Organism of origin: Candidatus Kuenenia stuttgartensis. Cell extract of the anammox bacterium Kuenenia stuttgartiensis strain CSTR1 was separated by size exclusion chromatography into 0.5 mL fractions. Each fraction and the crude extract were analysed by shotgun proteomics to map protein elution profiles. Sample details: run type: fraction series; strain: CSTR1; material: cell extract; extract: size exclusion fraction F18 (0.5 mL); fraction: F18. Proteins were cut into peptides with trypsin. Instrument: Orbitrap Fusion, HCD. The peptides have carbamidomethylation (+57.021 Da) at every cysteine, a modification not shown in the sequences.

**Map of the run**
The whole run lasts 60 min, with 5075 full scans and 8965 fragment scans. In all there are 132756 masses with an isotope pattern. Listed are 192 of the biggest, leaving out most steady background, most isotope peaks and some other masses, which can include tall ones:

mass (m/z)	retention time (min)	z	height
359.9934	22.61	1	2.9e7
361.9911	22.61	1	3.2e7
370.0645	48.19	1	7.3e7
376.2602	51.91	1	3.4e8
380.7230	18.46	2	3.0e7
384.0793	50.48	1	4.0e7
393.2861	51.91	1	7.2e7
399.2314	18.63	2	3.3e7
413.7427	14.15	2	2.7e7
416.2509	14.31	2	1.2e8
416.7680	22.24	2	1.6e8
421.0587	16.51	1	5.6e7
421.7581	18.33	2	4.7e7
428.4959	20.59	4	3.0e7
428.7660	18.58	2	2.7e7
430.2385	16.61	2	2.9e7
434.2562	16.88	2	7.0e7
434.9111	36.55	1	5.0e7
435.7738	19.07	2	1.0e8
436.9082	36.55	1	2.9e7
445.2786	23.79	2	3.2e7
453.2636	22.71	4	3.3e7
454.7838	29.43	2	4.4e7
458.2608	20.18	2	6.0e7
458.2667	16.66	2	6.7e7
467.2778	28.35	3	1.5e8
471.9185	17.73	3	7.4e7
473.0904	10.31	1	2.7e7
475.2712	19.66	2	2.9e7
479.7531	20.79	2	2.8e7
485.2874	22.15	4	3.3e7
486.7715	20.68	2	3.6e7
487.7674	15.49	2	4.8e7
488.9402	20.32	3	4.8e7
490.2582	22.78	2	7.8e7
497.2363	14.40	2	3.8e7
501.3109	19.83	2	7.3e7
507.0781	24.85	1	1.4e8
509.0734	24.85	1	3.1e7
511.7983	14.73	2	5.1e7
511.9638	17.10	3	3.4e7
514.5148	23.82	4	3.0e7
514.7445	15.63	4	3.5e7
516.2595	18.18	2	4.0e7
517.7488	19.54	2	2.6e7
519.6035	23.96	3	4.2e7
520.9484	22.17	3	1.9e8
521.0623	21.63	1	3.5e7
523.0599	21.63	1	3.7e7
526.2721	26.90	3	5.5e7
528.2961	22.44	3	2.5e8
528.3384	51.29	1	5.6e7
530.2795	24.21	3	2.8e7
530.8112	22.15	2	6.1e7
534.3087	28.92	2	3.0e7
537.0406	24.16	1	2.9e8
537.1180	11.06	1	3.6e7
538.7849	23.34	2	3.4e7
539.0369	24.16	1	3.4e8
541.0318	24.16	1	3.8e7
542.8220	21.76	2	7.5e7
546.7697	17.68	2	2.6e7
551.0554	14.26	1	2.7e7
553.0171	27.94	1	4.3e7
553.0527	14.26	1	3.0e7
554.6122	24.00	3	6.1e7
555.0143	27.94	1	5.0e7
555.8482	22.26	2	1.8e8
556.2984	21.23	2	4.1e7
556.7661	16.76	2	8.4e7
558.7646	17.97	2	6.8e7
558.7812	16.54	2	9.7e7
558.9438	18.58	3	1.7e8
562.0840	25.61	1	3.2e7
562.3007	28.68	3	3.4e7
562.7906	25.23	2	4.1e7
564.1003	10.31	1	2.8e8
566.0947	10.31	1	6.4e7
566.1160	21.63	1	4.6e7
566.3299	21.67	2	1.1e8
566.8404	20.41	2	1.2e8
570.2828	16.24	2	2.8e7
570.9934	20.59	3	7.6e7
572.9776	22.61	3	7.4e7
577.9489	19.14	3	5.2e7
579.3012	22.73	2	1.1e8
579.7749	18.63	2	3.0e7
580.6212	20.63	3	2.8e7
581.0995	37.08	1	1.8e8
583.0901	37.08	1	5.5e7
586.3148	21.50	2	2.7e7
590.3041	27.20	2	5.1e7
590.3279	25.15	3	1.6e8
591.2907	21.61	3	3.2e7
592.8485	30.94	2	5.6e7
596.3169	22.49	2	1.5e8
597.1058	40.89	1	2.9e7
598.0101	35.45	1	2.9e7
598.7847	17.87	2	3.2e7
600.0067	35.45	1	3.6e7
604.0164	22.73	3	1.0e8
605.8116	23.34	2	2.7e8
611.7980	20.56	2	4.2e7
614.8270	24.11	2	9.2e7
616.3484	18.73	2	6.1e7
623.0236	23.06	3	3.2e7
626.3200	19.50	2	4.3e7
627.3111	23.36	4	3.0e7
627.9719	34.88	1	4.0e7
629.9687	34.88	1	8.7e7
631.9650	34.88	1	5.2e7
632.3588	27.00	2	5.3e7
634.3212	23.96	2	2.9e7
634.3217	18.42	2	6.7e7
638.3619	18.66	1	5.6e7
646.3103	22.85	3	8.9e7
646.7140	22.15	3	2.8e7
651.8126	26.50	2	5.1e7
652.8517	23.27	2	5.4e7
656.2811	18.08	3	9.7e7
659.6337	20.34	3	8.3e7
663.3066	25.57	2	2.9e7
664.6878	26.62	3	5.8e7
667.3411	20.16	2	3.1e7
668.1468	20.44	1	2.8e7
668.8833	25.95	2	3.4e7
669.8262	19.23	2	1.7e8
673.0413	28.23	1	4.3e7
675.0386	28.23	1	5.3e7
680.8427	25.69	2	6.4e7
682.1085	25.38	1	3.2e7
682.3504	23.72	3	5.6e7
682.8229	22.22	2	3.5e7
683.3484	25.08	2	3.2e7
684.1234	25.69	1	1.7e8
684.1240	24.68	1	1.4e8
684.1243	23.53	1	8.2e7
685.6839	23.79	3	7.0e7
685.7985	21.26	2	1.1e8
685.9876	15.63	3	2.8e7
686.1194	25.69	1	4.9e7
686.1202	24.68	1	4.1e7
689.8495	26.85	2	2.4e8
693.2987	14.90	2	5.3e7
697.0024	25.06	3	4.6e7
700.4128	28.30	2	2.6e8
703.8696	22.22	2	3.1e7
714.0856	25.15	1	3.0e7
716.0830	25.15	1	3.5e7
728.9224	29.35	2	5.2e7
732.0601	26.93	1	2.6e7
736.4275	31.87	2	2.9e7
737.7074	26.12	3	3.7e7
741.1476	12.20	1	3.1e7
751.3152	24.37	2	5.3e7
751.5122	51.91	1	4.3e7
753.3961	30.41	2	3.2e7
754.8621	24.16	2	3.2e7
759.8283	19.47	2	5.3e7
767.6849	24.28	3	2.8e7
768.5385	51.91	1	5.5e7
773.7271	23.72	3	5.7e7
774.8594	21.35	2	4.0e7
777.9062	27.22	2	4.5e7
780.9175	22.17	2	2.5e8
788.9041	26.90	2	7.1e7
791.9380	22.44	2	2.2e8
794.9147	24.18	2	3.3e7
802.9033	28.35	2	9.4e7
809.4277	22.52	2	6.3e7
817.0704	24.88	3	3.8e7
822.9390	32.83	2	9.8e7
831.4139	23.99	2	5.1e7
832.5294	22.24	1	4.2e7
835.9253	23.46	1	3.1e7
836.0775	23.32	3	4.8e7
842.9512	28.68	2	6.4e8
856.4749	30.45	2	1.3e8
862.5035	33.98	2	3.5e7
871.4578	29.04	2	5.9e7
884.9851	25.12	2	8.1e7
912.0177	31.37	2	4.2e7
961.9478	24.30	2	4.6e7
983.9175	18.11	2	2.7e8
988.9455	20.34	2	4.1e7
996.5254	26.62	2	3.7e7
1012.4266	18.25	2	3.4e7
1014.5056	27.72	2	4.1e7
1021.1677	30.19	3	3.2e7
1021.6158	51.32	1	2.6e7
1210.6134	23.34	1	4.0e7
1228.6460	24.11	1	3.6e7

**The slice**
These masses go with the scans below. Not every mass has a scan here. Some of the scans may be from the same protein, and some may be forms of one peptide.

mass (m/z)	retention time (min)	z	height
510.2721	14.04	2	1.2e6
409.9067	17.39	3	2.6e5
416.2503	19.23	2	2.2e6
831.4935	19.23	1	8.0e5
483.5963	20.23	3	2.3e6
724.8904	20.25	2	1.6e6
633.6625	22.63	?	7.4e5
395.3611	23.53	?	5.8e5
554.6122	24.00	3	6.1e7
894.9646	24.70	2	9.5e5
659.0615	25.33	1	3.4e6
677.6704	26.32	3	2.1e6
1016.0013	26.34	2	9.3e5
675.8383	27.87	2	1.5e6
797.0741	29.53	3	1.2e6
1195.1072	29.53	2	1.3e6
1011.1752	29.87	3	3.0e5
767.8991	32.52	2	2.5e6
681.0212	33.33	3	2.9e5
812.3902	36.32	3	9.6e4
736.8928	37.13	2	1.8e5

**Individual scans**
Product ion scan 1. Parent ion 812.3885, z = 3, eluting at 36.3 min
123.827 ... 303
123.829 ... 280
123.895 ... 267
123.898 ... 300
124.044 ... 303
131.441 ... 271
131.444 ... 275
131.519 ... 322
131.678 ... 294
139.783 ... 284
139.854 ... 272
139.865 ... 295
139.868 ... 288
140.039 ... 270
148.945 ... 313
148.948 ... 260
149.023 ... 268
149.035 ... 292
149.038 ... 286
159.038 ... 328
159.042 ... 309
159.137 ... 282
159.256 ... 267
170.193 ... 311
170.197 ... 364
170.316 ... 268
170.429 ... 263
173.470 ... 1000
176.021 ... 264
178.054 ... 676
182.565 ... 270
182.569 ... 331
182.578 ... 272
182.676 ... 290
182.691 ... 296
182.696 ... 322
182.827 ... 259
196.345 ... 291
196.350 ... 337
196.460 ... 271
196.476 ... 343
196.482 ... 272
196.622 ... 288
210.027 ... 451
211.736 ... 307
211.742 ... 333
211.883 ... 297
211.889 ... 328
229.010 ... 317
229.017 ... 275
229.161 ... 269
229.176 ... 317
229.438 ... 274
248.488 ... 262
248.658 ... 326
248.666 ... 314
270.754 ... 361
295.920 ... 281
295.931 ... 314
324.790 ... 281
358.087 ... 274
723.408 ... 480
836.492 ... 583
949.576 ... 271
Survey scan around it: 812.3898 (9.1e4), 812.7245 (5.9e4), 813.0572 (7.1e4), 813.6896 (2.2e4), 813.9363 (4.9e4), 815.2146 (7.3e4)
Peak identities: y6 (723.408), y7 (836.492), y8 (949.576)
Putative IDs: {"SFFCASGSEANEGAALISQLFTK": 0.60, "another sequence or form": 0.40}

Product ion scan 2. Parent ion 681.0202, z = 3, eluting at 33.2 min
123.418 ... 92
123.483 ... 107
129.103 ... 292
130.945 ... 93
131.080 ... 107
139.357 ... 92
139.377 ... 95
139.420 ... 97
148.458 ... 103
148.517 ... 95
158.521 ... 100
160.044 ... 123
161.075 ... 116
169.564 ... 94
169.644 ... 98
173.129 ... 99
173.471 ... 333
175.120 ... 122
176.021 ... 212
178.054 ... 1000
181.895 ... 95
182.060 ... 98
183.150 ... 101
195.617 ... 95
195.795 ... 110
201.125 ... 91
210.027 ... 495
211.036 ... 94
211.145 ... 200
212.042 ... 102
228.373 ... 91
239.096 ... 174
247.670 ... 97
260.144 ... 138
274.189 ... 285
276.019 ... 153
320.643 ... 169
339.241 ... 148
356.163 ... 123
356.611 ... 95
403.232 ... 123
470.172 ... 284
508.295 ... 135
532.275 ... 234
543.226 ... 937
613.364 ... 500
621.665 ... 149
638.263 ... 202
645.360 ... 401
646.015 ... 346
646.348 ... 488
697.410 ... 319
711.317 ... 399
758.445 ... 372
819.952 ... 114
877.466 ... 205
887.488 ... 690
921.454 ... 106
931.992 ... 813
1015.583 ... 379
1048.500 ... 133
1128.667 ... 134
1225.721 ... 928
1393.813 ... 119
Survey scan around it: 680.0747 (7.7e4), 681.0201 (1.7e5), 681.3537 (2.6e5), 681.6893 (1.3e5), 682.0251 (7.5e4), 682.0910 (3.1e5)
Peak identities: no assignments
Putative IDs: no confident match

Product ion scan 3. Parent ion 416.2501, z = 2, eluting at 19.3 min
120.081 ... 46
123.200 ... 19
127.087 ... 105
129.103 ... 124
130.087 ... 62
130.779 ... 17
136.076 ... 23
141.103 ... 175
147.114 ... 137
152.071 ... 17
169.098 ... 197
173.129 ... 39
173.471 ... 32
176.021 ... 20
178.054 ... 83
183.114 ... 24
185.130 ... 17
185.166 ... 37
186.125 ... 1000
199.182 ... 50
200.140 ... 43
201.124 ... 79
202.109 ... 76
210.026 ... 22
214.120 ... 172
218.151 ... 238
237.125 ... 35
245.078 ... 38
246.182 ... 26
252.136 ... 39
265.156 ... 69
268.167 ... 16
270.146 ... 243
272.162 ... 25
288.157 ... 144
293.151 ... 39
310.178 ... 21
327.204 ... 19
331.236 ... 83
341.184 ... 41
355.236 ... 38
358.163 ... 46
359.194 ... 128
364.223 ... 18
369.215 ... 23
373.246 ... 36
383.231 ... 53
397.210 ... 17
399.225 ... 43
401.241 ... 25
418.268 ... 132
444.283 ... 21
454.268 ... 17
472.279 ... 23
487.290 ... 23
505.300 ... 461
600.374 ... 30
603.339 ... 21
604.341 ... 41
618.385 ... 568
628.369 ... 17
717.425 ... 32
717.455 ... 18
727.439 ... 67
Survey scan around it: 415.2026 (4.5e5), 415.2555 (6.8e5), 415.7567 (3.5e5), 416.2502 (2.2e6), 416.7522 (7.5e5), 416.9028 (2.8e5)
Peak identities: y1-18 (129.103), y1-17 (130.087), y1 (147.114), LA internal (185.130), a2 (186.125), y2-18 (200.140), y2-17 (201.124), b2 (214.120), y2 (218.151), ISS-18 internal (270.146), SLA internal (272.162), ISS internal (288.157), b3-17 (310.178), b3 (327.204), y3 (331.236), SSLA internal (359.194), b4-17 (397.210), y4-17 (401.241), y4 (418.268), y5-18 (487.290), y5 (505.300), y6-18 (600.374), y6 (618.385), y7 (717.455)
Putative IDs: {"NVISSLAK": 0.99}

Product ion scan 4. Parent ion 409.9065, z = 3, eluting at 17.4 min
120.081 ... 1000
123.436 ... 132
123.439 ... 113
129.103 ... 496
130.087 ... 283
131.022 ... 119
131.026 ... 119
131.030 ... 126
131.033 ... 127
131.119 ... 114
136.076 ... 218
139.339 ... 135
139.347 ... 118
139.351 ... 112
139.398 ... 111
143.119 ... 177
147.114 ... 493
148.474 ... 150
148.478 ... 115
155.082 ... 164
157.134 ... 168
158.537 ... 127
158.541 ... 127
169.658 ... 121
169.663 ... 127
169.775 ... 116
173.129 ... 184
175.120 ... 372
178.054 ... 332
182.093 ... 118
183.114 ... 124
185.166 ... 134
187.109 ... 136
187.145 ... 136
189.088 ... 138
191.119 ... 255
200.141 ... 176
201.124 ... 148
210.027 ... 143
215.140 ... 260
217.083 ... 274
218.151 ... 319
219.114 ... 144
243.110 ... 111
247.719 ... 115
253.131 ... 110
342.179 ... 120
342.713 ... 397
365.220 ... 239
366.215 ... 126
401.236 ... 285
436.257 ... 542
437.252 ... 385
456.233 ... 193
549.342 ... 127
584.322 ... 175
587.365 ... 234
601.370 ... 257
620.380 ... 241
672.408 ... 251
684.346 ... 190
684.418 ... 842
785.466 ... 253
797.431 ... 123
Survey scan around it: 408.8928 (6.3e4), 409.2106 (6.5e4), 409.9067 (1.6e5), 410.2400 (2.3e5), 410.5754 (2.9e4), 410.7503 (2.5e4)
Peak identities: a2 (173.129), y1 (175.120), b2-18 (183.114), y3-17(2+) (200.141), b2 (201.124), y6(2+) (342.713), y5 (587.365), y6 (684.418), y7 (785.466)
Putative IDs: {"LSEITPGNLKR": 0.80, "another sequence or form": 0.20}

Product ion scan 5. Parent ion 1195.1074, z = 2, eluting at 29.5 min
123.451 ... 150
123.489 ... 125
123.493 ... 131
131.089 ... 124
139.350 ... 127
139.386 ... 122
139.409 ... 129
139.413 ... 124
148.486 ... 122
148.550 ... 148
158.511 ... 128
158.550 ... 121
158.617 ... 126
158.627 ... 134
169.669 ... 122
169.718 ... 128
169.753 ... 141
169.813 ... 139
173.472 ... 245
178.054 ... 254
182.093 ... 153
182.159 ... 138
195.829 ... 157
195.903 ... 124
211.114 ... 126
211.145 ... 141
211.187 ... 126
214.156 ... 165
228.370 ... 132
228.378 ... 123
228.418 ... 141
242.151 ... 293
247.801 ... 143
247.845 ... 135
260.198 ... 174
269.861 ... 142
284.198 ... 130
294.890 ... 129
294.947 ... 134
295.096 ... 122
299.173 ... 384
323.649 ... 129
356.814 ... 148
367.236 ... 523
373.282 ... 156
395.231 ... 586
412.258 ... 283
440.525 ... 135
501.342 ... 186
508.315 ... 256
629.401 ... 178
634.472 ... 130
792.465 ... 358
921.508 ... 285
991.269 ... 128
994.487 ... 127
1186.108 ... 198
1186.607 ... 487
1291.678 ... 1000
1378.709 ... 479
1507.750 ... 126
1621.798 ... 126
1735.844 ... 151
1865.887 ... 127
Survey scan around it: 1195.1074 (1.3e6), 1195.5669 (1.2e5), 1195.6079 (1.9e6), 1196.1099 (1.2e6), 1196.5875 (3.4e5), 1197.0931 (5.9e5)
Peak identities: a2 (214.156), b2 (242.151), y2 (260.198), LGI internal (284.198), b3 (299.173), y3 (373.282), b4-17 (395.231), b4 (412.258), y4 (501.342), b5-17 (508.315), y5 (629.401), y6 (792.465), y7 (921.508), b9-17 (994.487), p-18(2+) (1186.108), p-17(2+) (1186.607), y10 (1291.678), y11 (1378.709), y12 (1507.750), y13 (1621.798), y14 (1735.844)
Putative IDs: {"QLGILENNESPCLEYQQIIK": 0.99}

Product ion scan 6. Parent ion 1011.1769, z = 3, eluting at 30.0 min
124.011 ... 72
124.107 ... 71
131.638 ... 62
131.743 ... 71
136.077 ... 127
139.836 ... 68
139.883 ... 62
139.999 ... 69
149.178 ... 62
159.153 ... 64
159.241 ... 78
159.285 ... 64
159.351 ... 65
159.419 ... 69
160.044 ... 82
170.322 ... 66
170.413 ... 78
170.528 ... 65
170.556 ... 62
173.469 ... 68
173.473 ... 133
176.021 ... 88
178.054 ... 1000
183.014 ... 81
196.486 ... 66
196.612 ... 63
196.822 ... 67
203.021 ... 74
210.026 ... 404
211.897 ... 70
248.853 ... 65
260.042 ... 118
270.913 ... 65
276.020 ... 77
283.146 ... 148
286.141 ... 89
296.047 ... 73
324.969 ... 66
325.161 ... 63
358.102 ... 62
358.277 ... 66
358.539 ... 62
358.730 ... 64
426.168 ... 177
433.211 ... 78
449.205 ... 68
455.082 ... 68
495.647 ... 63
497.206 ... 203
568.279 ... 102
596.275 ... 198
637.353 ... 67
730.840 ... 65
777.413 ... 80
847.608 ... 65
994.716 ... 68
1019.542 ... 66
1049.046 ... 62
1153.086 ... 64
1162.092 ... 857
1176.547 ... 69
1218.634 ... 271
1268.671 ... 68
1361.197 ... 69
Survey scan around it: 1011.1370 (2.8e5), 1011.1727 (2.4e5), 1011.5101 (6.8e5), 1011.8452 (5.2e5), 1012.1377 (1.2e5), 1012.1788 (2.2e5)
Peak identities: immonium Y (136.077), a2 (283.146), DAV internal (286.141), b3 (426.168), FDAV internal (433.211), b4 (497.206), a5 (568.279), b5 (596.275), y7 (777.413), y9 (1019.542), y18(2+) (1049.046), y20-18(2+) (1153.086), y20(2+) (1162.092), y21(2+) (1218.634), y24(2+) (1361.197)
Putative IDs: {"YFDAVIPEYSEKDDVLKEISQNTLSK": 0.90}

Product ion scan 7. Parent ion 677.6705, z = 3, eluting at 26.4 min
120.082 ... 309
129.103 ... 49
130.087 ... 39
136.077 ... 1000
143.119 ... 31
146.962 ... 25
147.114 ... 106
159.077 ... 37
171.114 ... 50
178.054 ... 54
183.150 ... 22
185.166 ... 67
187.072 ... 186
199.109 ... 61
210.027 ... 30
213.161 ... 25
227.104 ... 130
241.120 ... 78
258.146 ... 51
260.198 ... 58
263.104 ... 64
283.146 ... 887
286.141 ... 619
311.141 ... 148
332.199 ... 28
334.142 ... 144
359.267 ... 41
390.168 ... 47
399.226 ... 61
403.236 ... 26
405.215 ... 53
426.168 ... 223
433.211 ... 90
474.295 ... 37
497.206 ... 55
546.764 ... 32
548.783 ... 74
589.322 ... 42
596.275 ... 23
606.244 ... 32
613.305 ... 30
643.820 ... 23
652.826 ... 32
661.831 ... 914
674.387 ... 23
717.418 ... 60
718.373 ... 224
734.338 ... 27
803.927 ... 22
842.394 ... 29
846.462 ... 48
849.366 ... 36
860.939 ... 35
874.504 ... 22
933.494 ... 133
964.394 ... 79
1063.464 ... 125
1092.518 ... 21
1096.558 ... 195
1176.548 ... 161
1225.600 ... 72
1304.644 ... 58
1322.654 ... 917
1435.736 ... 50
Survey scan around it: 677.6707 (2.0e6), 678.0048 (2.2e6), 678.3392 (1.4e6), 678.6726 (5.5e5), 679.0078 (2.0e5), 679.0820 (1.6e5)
Against scan 6, this peptide measures about 1000.52 Da lighter. The peaks in common include scan 6's b3, b4 and b5. Shifted by that mass, divided by the ion's charge: that scan's y18(2+) to 548.783 (y9(2+) here), y20(2+) to 661.831 (y11(2+) here), y21(2+) to 718.373 (y12(2+) here), y24(2+) to 860.939 (y15(2+) here).
Peak identities: immonium F (120.082), y1-18 (129.103), y1-17 (130.087), immonium Y (136.077), AV-28 internal (143.119), y1 (147.114), DA-28 internal (159.077), AV internal (171.114), VI-28 internal (185.166), DA internal (187.072), PE-28 internal (199.109), VI internal (213.161), PE internal (227.104), EK internal (258.146), y2 (260.198), FD internal (263.104), a2 (283.146), DAV internal (286.141), b2 (311.141), FDA internal (334.142), y3 (359.267), PEY internal (390.168), DAVI internal (399.226), b3 (426.168), FDAV internal (433.211), y4 (474.295), b4 (497.206), y9(2+) (548.783), y5 (589.322), b5 (596.275), PEYSE internal (606.244), y10(2+) (613.305), y11-18(2+) (652.826), y11(2+) (661.831), y6 (717.418), y12(2+) (718.373), PEYSEK internal (734.338), y7 (846.462), y15(2+) (860.939), y8 (933.494), y9 (1096.558), y10 (1225.600), y11-18 (1304.644), y11 (1322.654), y12 (1435.736)
Putative IDs: {"YFDAVIPEYSEKDDVLK": 0.99}

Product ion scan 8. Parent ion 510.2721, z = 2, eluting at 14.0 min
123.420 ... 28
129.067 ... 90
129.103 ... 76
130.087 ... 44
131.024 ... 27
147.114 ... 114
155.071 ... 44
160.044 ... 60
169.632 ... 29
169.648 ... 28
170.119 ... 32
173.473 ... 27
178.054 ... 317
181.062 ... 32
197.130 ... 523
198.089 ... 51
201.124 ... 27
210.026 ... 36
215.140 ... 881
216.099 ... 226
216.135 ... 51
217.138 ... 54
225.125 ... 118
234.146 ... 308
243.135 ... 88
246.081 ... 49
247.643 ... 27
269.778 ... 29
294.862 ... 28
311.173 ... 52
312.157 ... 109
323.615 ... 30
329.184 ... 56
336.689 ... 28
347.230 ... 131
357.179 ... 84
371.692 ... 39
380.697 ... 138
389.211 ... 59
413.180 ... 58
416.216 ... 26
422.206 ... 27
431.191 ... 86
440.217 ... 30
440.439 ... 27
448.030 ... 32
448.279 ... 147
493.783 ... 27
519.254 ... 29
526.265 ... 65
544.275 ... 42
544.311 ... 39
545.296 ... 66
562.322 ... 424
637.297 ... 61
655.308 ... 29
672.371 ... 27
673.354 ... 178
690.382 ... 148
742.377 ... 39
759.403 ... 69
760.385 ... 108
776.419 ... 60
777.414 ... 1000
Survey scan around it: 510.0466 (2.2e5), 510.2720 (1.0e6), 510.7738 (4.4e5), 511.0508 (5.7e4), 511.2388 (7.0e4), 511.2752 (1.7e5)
Peak identities: y1-18 (129.103), y1-17 (130.087), y1 (147.114), SQ-18 internal (198.089), IS internal (201.124), a2 (215.140), SQ internal (216.099), y2-18 (216.135), b2-18 (225.125), y2 (234.146), b2 (243.135), ISQ-18 internal (311.173), b3-18 (312.157), ISQ internal (329.184), y6-18(2+) (336.689), y3 (347.230), y7-17(2+) (380.697), y7(2+) (389.211), NTLS internal (416.216), SQNT internal (431.191), b4-18 (440.217), y4 (448.279), y5-18 (544.311), y5-17 (545.296), y5 (562.322), b6-18 (655.308), y6-18 (672.371), y6-17 (673.354), y6 (690.382), y7-18 (759.403), y7-17 (760.385), y7 (777.414)
Putative IDs: {"EISQNTLSK": 0.99}

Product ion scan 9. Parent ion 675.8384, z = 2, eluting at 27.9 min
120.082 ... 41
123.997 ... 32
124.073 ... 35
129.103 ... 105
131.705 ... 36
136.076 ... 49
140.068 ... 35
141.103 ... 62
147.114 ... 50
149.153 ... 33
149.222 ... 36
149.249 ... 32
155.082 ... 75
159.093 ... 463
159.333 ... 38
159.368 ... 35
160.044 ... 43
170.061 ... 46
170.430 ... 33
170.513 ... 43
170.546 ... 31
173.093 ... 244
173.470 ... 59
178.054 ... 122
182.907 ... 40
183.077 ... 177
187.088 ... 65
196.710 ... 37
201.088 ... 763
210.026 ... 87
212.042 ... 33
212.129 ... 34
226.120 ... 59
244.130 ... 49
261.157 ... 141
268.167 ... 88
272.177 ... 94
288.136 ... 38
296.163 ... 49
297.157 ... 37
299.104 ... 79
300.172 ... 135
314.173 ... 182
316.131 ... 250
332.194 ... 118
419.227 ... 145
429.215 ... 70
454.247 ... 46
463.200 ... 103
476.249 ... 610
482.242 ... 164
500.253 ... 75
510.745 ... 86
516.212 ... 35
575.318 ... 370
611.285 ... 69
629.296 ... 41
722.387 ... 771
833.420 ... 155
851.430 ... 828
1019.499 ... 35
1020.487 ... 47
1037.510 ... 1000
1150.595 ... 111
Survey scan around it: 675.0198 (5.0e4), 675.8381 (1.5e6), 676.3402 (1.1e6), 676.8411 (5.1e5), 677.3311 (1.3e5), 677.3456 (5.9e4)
Peak identities: immonium F (120.082), y1-18 (129.103), y1 (147.114), immonium W (159.093), a2 (173.093), b2-18 (183.077), b2 (201.088), y2-17 (244.130), y2 (261.157), IW-28 internal (272.177), WE-28 internal (288.136), b3-18 (296.163), IW internal (300.172), b3 (314.173), WE internal (316.131), y3 (332.194), y4 (419.227), IWE internal (429.215), WEF internal (463.200), y5 (476.249), b4-18 (482.242), b4 (500.253), y9-17(2+) (510.745), y6 (575.318), b5-18 (611.285), b5 (629.296), y7 (722.387), y8-18 (833.420), y8 (851.430), y9-17 (1020.487), y9 (1037.510), y10 (1150.595)
Putative IDs: {"EAIWEFVGSANK": 0.99}

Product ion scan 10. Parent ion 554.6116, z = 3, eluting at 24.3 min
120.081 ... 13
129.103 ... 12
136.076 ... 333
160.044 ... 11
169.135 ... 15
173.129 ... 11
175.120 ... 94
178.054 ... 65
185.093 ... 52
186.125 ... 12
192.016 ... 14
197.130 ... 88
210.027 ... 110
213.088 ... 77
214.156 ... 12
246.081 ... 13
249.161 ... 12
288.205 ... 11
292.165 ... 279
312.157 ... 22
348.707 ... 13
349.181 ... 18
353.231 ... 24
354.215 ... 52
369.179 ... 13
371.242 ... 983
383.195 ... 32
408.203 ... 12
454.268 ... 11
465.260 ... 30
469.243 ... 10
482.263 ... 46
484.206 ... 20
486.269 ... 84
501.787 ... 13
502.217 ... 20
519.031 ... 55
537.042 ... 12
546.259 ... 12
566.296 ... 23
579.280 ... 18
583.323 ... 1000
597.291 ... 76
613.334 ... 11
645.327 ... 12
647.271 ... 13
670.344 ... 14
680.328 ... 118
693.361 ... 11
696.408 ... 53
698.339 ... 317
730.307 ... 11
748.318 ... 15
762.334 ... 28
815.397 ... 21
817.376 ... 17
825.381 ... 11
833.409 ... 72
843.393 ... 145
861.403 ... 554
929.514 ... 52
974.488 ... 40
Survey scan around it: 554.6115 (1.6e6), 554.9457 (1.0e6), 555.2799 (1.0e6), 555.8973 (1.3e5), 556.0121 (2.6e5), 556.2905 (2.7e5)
Peak identities: no assignments
Putative IDs: no confident match

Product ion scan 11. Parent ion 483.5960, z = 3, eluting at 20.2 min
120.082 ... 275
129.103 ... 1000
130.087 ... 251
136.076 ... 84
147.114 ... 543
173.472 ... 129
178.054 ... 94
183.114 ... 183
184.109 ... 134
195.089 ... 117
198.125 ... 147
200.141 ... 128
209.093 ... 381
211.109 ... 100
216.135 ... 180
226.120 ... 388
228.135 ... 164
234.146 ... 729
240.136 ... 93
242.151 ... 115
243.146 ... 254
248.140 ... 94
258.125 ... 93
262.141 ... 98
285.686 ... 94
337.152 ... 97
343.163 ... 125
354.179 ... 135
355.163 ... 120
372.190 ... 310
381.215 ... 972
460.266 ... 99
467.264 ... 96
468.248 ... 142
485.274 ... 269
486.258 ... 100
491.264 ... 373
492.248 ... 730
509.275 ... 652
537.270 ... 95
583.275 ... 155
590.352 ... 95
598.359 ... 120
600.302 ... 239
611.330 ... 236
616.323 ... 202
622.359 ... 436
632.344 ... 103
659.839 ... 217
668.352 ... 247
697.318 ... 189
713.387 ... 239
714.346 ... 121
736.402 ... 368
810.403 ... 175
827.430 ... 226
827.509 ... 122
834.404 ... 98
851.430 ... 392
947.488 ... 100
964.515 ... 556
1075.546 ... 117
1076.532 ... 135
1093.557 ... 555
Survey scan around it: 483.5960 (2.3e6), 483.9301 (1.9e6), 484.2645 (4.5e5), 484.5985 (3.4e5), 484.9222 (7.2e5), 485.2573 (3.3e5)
Peak identities: immonium F (120.082), y1-18 (129.103), y1-17 (130.087), y1 (147.114), a2 (200.141), b2-17 (211.109), y2-18 (216.135), b2 (228.135), y2 (234.146), LQ internal (242.151), NK internal (243.146), LDN internal (343.163), NKE-18 internal (354.179), NKE internal (372.190), y3 (381.215), b4-18 (467.264), b4-17 (468.248), b4 (485.274), KELD internal (486.258), y4-18 (491.264), y4-17 (492.248), y4 (509.275), b5 (598.359), y10(2+) (611.330), y5 (622.359), y11-17(2+) (659.839), y11(2+) (668.352), b6 (713.387), y6 (736.402), b7-17 (810.403), b7 (827.430), y7-17 (834.404), y7 (851.430), y8-17 (947.488), y8 (964.515), y9-18 (1075.546), y9-17 (1076.532), y9 (1093.557)
Putative IDs: {"INKELDNLQFSK": 0.99}

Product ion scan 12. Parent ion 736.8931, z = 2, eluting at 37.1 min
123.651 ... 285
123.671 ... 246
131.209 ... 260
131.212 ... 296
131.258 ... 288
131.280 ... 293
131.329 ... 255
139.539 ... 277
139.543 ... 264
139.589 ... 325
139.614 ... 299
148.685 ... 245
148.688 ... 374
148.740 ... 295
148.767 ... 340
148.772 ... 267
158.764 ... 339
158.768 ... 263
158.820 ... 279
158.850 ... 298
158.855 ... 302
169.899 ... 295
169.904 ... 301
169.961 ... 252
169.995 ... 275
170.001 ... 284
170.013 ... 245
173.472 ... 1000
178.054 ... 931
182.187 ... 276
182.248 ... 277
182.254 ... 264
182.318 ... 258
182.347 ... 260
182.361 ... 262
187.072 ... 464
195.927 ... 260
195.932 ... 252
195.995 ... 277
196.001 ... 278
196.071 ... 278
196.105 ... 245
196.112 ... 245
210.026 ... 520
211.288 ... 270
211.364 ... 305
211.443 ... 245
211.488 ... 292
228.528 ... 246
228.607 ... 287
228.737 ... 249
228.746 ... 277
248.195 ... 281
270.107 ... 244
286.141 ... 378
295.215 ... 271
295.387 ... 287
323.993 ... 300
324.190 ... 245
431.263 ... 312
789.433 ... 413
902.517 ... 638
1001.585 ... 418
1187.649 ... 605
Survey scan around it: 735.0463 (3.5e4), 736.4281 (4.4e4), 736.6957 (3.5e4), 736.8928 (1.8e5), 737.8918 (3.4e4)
Peak identities: b2 (187.072), b3 (286.141), y5 (431.263), y8 (789.433), y9 (902.517), y10 (1001.585), y12 (1187.649)
Putative IDs: {"DAVGEVLNMIAGGVK": 0.90}

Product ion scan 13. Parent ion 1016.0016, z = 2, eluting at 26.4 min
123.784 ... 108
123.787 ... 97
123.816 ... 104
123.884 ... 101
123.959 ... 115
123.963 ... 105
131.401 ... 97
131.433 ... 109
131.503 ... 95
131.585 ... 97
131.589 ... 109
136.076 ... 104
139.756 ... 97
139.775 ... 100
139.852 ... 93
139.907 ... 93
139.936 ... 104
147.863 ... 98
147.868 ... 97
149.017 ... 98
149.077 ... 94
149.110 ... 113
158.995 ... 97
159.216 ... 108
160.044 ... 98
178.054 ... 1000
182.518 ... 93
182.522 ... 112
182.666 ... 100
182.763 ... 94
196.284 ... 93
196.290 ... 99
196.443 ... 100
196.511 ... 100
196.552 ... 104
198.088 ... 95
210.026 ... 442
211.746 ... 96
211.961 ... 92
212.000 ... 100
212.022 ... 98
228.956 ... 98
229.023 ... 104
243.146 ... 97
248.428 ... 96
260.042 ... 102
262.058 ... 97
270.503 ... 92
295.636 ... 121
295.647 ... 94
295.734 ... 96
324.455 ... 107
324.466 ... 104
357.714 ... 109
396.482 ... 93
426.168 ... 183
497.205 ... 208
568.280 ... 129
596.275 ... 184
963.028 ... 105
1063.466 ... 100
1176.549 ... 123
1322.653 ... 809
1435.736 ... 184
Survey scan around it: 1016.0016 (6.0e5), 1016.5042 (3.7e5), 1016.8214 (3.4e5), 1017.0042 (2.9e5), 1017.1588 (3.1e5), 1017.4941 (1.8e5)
Same neutral mass as scan 7, at another charge and at about the same time. Shared peaks include scan 7's b3, b4, b5, y11 and y12.
Peak identities: immonium Y (136.076), b3 (426.168), b4 (497.205), a5 (568.280), b5 (596.275), y11 (1322.653), y12 (1435.736)
Putative IDs: {"YFDAVIPEYSEKDDVLK": 0.90}

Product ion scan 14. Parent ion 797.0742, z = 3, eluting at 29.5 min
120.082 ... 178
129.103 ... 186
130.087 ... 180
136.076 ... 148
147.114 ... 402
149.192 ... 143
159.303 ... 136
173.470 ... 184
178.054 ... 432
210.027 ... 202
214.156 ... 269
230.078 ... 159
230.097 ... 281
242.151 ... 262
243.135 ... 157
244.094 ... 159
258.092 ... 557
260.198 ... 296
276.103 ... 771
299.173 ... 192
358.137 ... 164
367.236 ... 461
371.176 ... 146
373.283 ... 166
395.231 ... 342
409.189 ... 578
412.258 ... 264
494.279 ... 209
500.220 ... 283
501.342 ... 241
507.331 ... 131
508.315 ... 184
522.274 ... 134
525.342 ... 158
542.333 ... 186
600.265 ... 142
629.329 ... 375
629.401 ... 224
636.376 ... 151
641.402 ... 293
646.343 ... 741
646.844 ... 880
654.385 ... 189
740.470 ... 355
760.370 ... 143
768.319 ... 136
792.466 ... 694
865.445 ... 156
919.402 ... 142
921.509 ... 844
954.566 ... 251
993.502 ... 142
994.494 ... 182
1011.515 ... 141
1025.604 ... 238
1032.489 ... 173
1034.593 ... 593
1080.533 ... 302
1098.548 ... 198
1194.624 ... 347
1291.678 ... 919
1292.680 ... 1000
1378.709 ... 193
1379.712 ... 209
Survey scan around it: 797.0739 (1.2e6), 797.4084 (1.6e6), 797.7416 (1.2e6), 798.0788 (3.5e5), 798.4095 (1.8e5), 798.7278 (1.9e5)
Same neutral mass as scan 5, in a different charge state and at about the same time. Recurring here: scan 5's y2, y3, y4, y5, y6, y7, y10 and y11.
Peak identities: y1-18 (129.103), y1-17 (130.087), immonium Y (136.076), y1 (147.114), a2 (214.156), PC-28 internal (230.097), b2 (242.151), LE internal (243.135), EN internal (244.094), PC internal (258.092), y2 (260.198), b3 (299.173), ENN internal (358.137), PCL internal (371.176), y3 (373.283), b4-17 (395.231), b4 (412.258), PCLE internal (500.220), y4 (501.342), b5-18 (507.331), b5-17 (508.315), b5 (525.342), y5 (629.401), b6-18 (636.376), y10(2+) (646.343), y10(2+)+i (646.844), b6 (654.385), y6 (792.466), b8-17 (865.445), y7 (921.509), b9-18 (993.502), b9-17 (994.494), b9 (1011.515), y8 (1034.593), b10-18 (1080.533), b10 (1098.548), y9 (1194.624), y10 (1291.678), y10+i (1292.680), y11 (1378.709), y11+i (1379.712)
Putative IDs: {"QLGILENNESPCLEYQQIIK": 0.99}

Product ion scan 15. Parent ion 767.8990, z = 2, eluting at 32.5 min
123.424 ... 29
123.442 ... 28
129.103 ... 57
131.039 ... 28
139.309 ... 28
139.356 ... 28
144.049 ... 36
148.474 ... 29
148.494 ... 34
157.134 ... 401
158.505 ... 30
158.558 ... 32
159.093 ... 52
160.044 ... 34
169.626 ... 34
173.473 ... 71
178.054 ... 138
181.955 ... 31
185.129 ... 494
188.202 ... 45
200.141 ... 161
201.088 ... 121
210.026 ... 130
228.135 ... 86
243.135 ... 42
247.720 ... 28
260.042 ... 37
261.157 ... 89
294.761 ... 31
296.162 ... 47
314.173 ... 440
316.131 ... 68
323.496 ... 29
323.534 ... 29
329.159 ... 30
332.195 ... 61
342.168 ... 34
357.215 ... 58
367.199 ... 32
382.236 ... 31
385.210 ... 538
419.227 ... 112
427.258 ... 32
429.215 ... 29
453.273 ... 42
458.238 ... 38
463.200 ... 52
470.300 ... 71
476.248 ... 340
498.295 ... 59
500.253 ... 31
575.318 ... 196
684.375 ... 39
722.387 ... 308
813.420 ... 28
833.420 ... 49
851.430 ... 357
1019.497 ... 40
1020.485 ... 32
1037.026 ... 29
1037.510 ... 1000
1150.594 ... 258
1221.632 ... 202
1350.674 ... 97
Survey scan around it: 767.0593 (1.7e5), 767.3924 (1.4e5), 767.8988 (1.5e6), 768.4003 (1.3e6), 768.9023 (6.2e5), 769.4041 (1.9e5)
Compared with scan 9, the neutral mass is about 184.12 Da heavier. Recurring here: that scan's y3, y4, y5, y6, y7, y8, y9 and y10. Shifted by that mass: that scan's b2 to 385.210 (b4 here), b3 to 498.295 (b5 here), b4 to 684.375 (b6 here), b5 to 813.420 (b7 here).
Peak identities: y1-18 (129.103), a2 (157.134), immonium W (159.093), b2 (185.129), EA internal (201.088), LE internal (243.135), y2 (261.157), b3-18 (296.162), b3 (314.173), WE internal (316.131), y3 (332.195), a4 (357.215), b4-18 (367.199), b4 (385.210), y4 (419.227), LEAI internal (427.258), IWE internal (429.215), y5-18 (458.238), WEF internal (463.200), a5 (470.300), y5 (476.248), b5 (498.295), EAIW internal (500.253), y6 (575.318), b6 (684.375), y7 (722.387), b7 (813.420), y8-18 (833.420), y8 (851.430), y9-18 (1019.497), y9-17 (1020.485), y9 (1037.510), y10 (1150.594), y11 (1221.632), y12 (1350.674)
Putative IDs: {"ALEAIWEFVGSANK": 0.99}

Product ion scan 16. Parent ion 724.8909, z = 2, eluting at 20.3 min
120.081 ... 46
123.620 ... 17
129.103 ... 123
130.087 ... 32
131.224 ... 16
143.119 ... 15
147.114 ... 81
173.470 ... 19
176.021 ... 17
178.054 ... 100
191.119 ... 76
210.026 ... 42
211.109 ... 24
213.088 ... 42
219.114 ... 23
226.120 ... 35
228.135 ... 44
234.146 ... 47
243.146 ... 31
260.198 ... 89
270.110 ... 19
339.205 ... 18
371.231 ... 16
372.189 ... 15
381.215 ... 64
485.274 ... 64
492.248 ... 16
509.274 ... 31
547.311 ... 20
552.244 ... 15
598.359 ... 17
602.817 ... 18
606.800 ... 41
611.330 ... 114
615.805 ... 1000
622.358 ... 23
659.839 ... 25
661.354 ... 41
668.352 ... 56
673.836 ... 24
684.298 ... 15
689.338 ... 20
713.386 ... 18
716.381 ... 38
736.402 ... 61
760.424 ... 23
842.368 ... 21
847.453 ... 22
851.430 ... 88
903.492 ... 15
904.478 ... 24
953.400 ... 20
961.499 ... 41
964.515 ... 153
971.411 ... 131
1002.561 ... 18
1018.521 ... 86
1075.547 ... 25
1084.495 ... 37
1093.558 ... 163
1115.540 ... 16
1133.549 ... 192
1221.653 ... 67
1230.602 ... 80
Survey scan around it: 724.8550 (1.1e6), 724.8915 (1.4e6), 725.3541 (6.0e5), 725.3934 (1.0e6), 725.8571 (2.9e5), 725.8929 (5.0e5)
Same neutral mass as scan 11, at another charge and at about the same time. Shared peaks include scan 11's y4, y5, y6, y7, y8, y9, y10(2+) and y11(2+).
Peak identities: immonium F (120.081), y1-18 (129.103), y1-17 (130.087), y1 (147.114), b2-17 (211.109), b2 (228.135), y2 (234.146), b3-17 (339.205), KEL internal (371.231), NKE internal (372.189), y3 (381.215), b4 (485.274), y4-17 (492.248), y4 (509.274), b5 (598.359), y10-17(2+) (602.817), y10(2+) (611.330), y5 (622.358), y11-17(2+) (659.839), y11(2+) (668.352), b6 (713.386), p-17(2+) (716.381), y6 (736.402), y7 (851.430), y8 (964.515), y9-18 (1075.547), y9 (1093.558), y10 (1221.653)
Putative IDs: {"INKELDNLQFSK": 0.99}

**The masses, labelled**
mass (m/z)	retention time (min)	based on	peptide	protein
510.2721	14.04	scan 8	EISQNTLSK	metG
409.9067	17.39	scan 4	LSEITPGNLKR (uncertain)	alanine--glyoxylate transaminase (Q1PUR5), if the peptide is right
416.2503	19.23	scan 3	NVISSLAK	metG
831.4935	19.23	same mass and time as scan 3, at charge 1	NVISSLAK	metG
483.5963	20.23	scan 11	INKELDNLQFSK	metG
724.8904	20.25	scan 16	INKELDNLQFSK	metG
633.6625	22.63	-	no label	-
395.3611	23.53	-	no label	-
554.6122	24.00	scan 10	no label	-
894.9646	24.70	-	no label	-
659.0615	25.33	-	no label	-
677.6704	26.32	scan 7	YFDAVIPEYSEKDDVLK	metG
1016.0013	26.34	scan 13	YFDAVIPEYSEKDDVLK	metG
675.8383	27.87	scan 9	EAIWEFVGSANK	metG
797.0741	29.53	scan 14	QLGILENNESPCLEYQQIIK	metG
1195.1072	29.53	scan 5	QLGILENNESPCLEYQQIIK	metG
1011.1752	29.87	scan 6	YFDAVIPEYSEKDDVLKEISQNTLSK	metG
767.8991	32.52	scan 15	ALEAIWEFVGSANK	metG
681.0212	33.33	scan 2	no label	-
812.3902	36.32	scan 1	SFFCASGSEANEGAALISQLFTK (uncertain)	alanine--glyoxylate transaminase (Q1PUR5), if the peptide is right
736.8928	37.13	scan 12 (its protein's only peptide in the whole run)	DAVGEVLNMIAGGVK	CheW-like domain-containing protein (Q1PVF6) (rests on one peptide)

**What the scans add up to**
- Scans 3, 5, 6, 7, 8, 9, 11, 13, 14, 15 and 16: 8 peptides of Methionine--tRNA ligase (metG, Q1PYG9, Kuenenia stuttgartiensis). These scans cover residues 366-417, 439-446 and 469-488 of its 520 residues.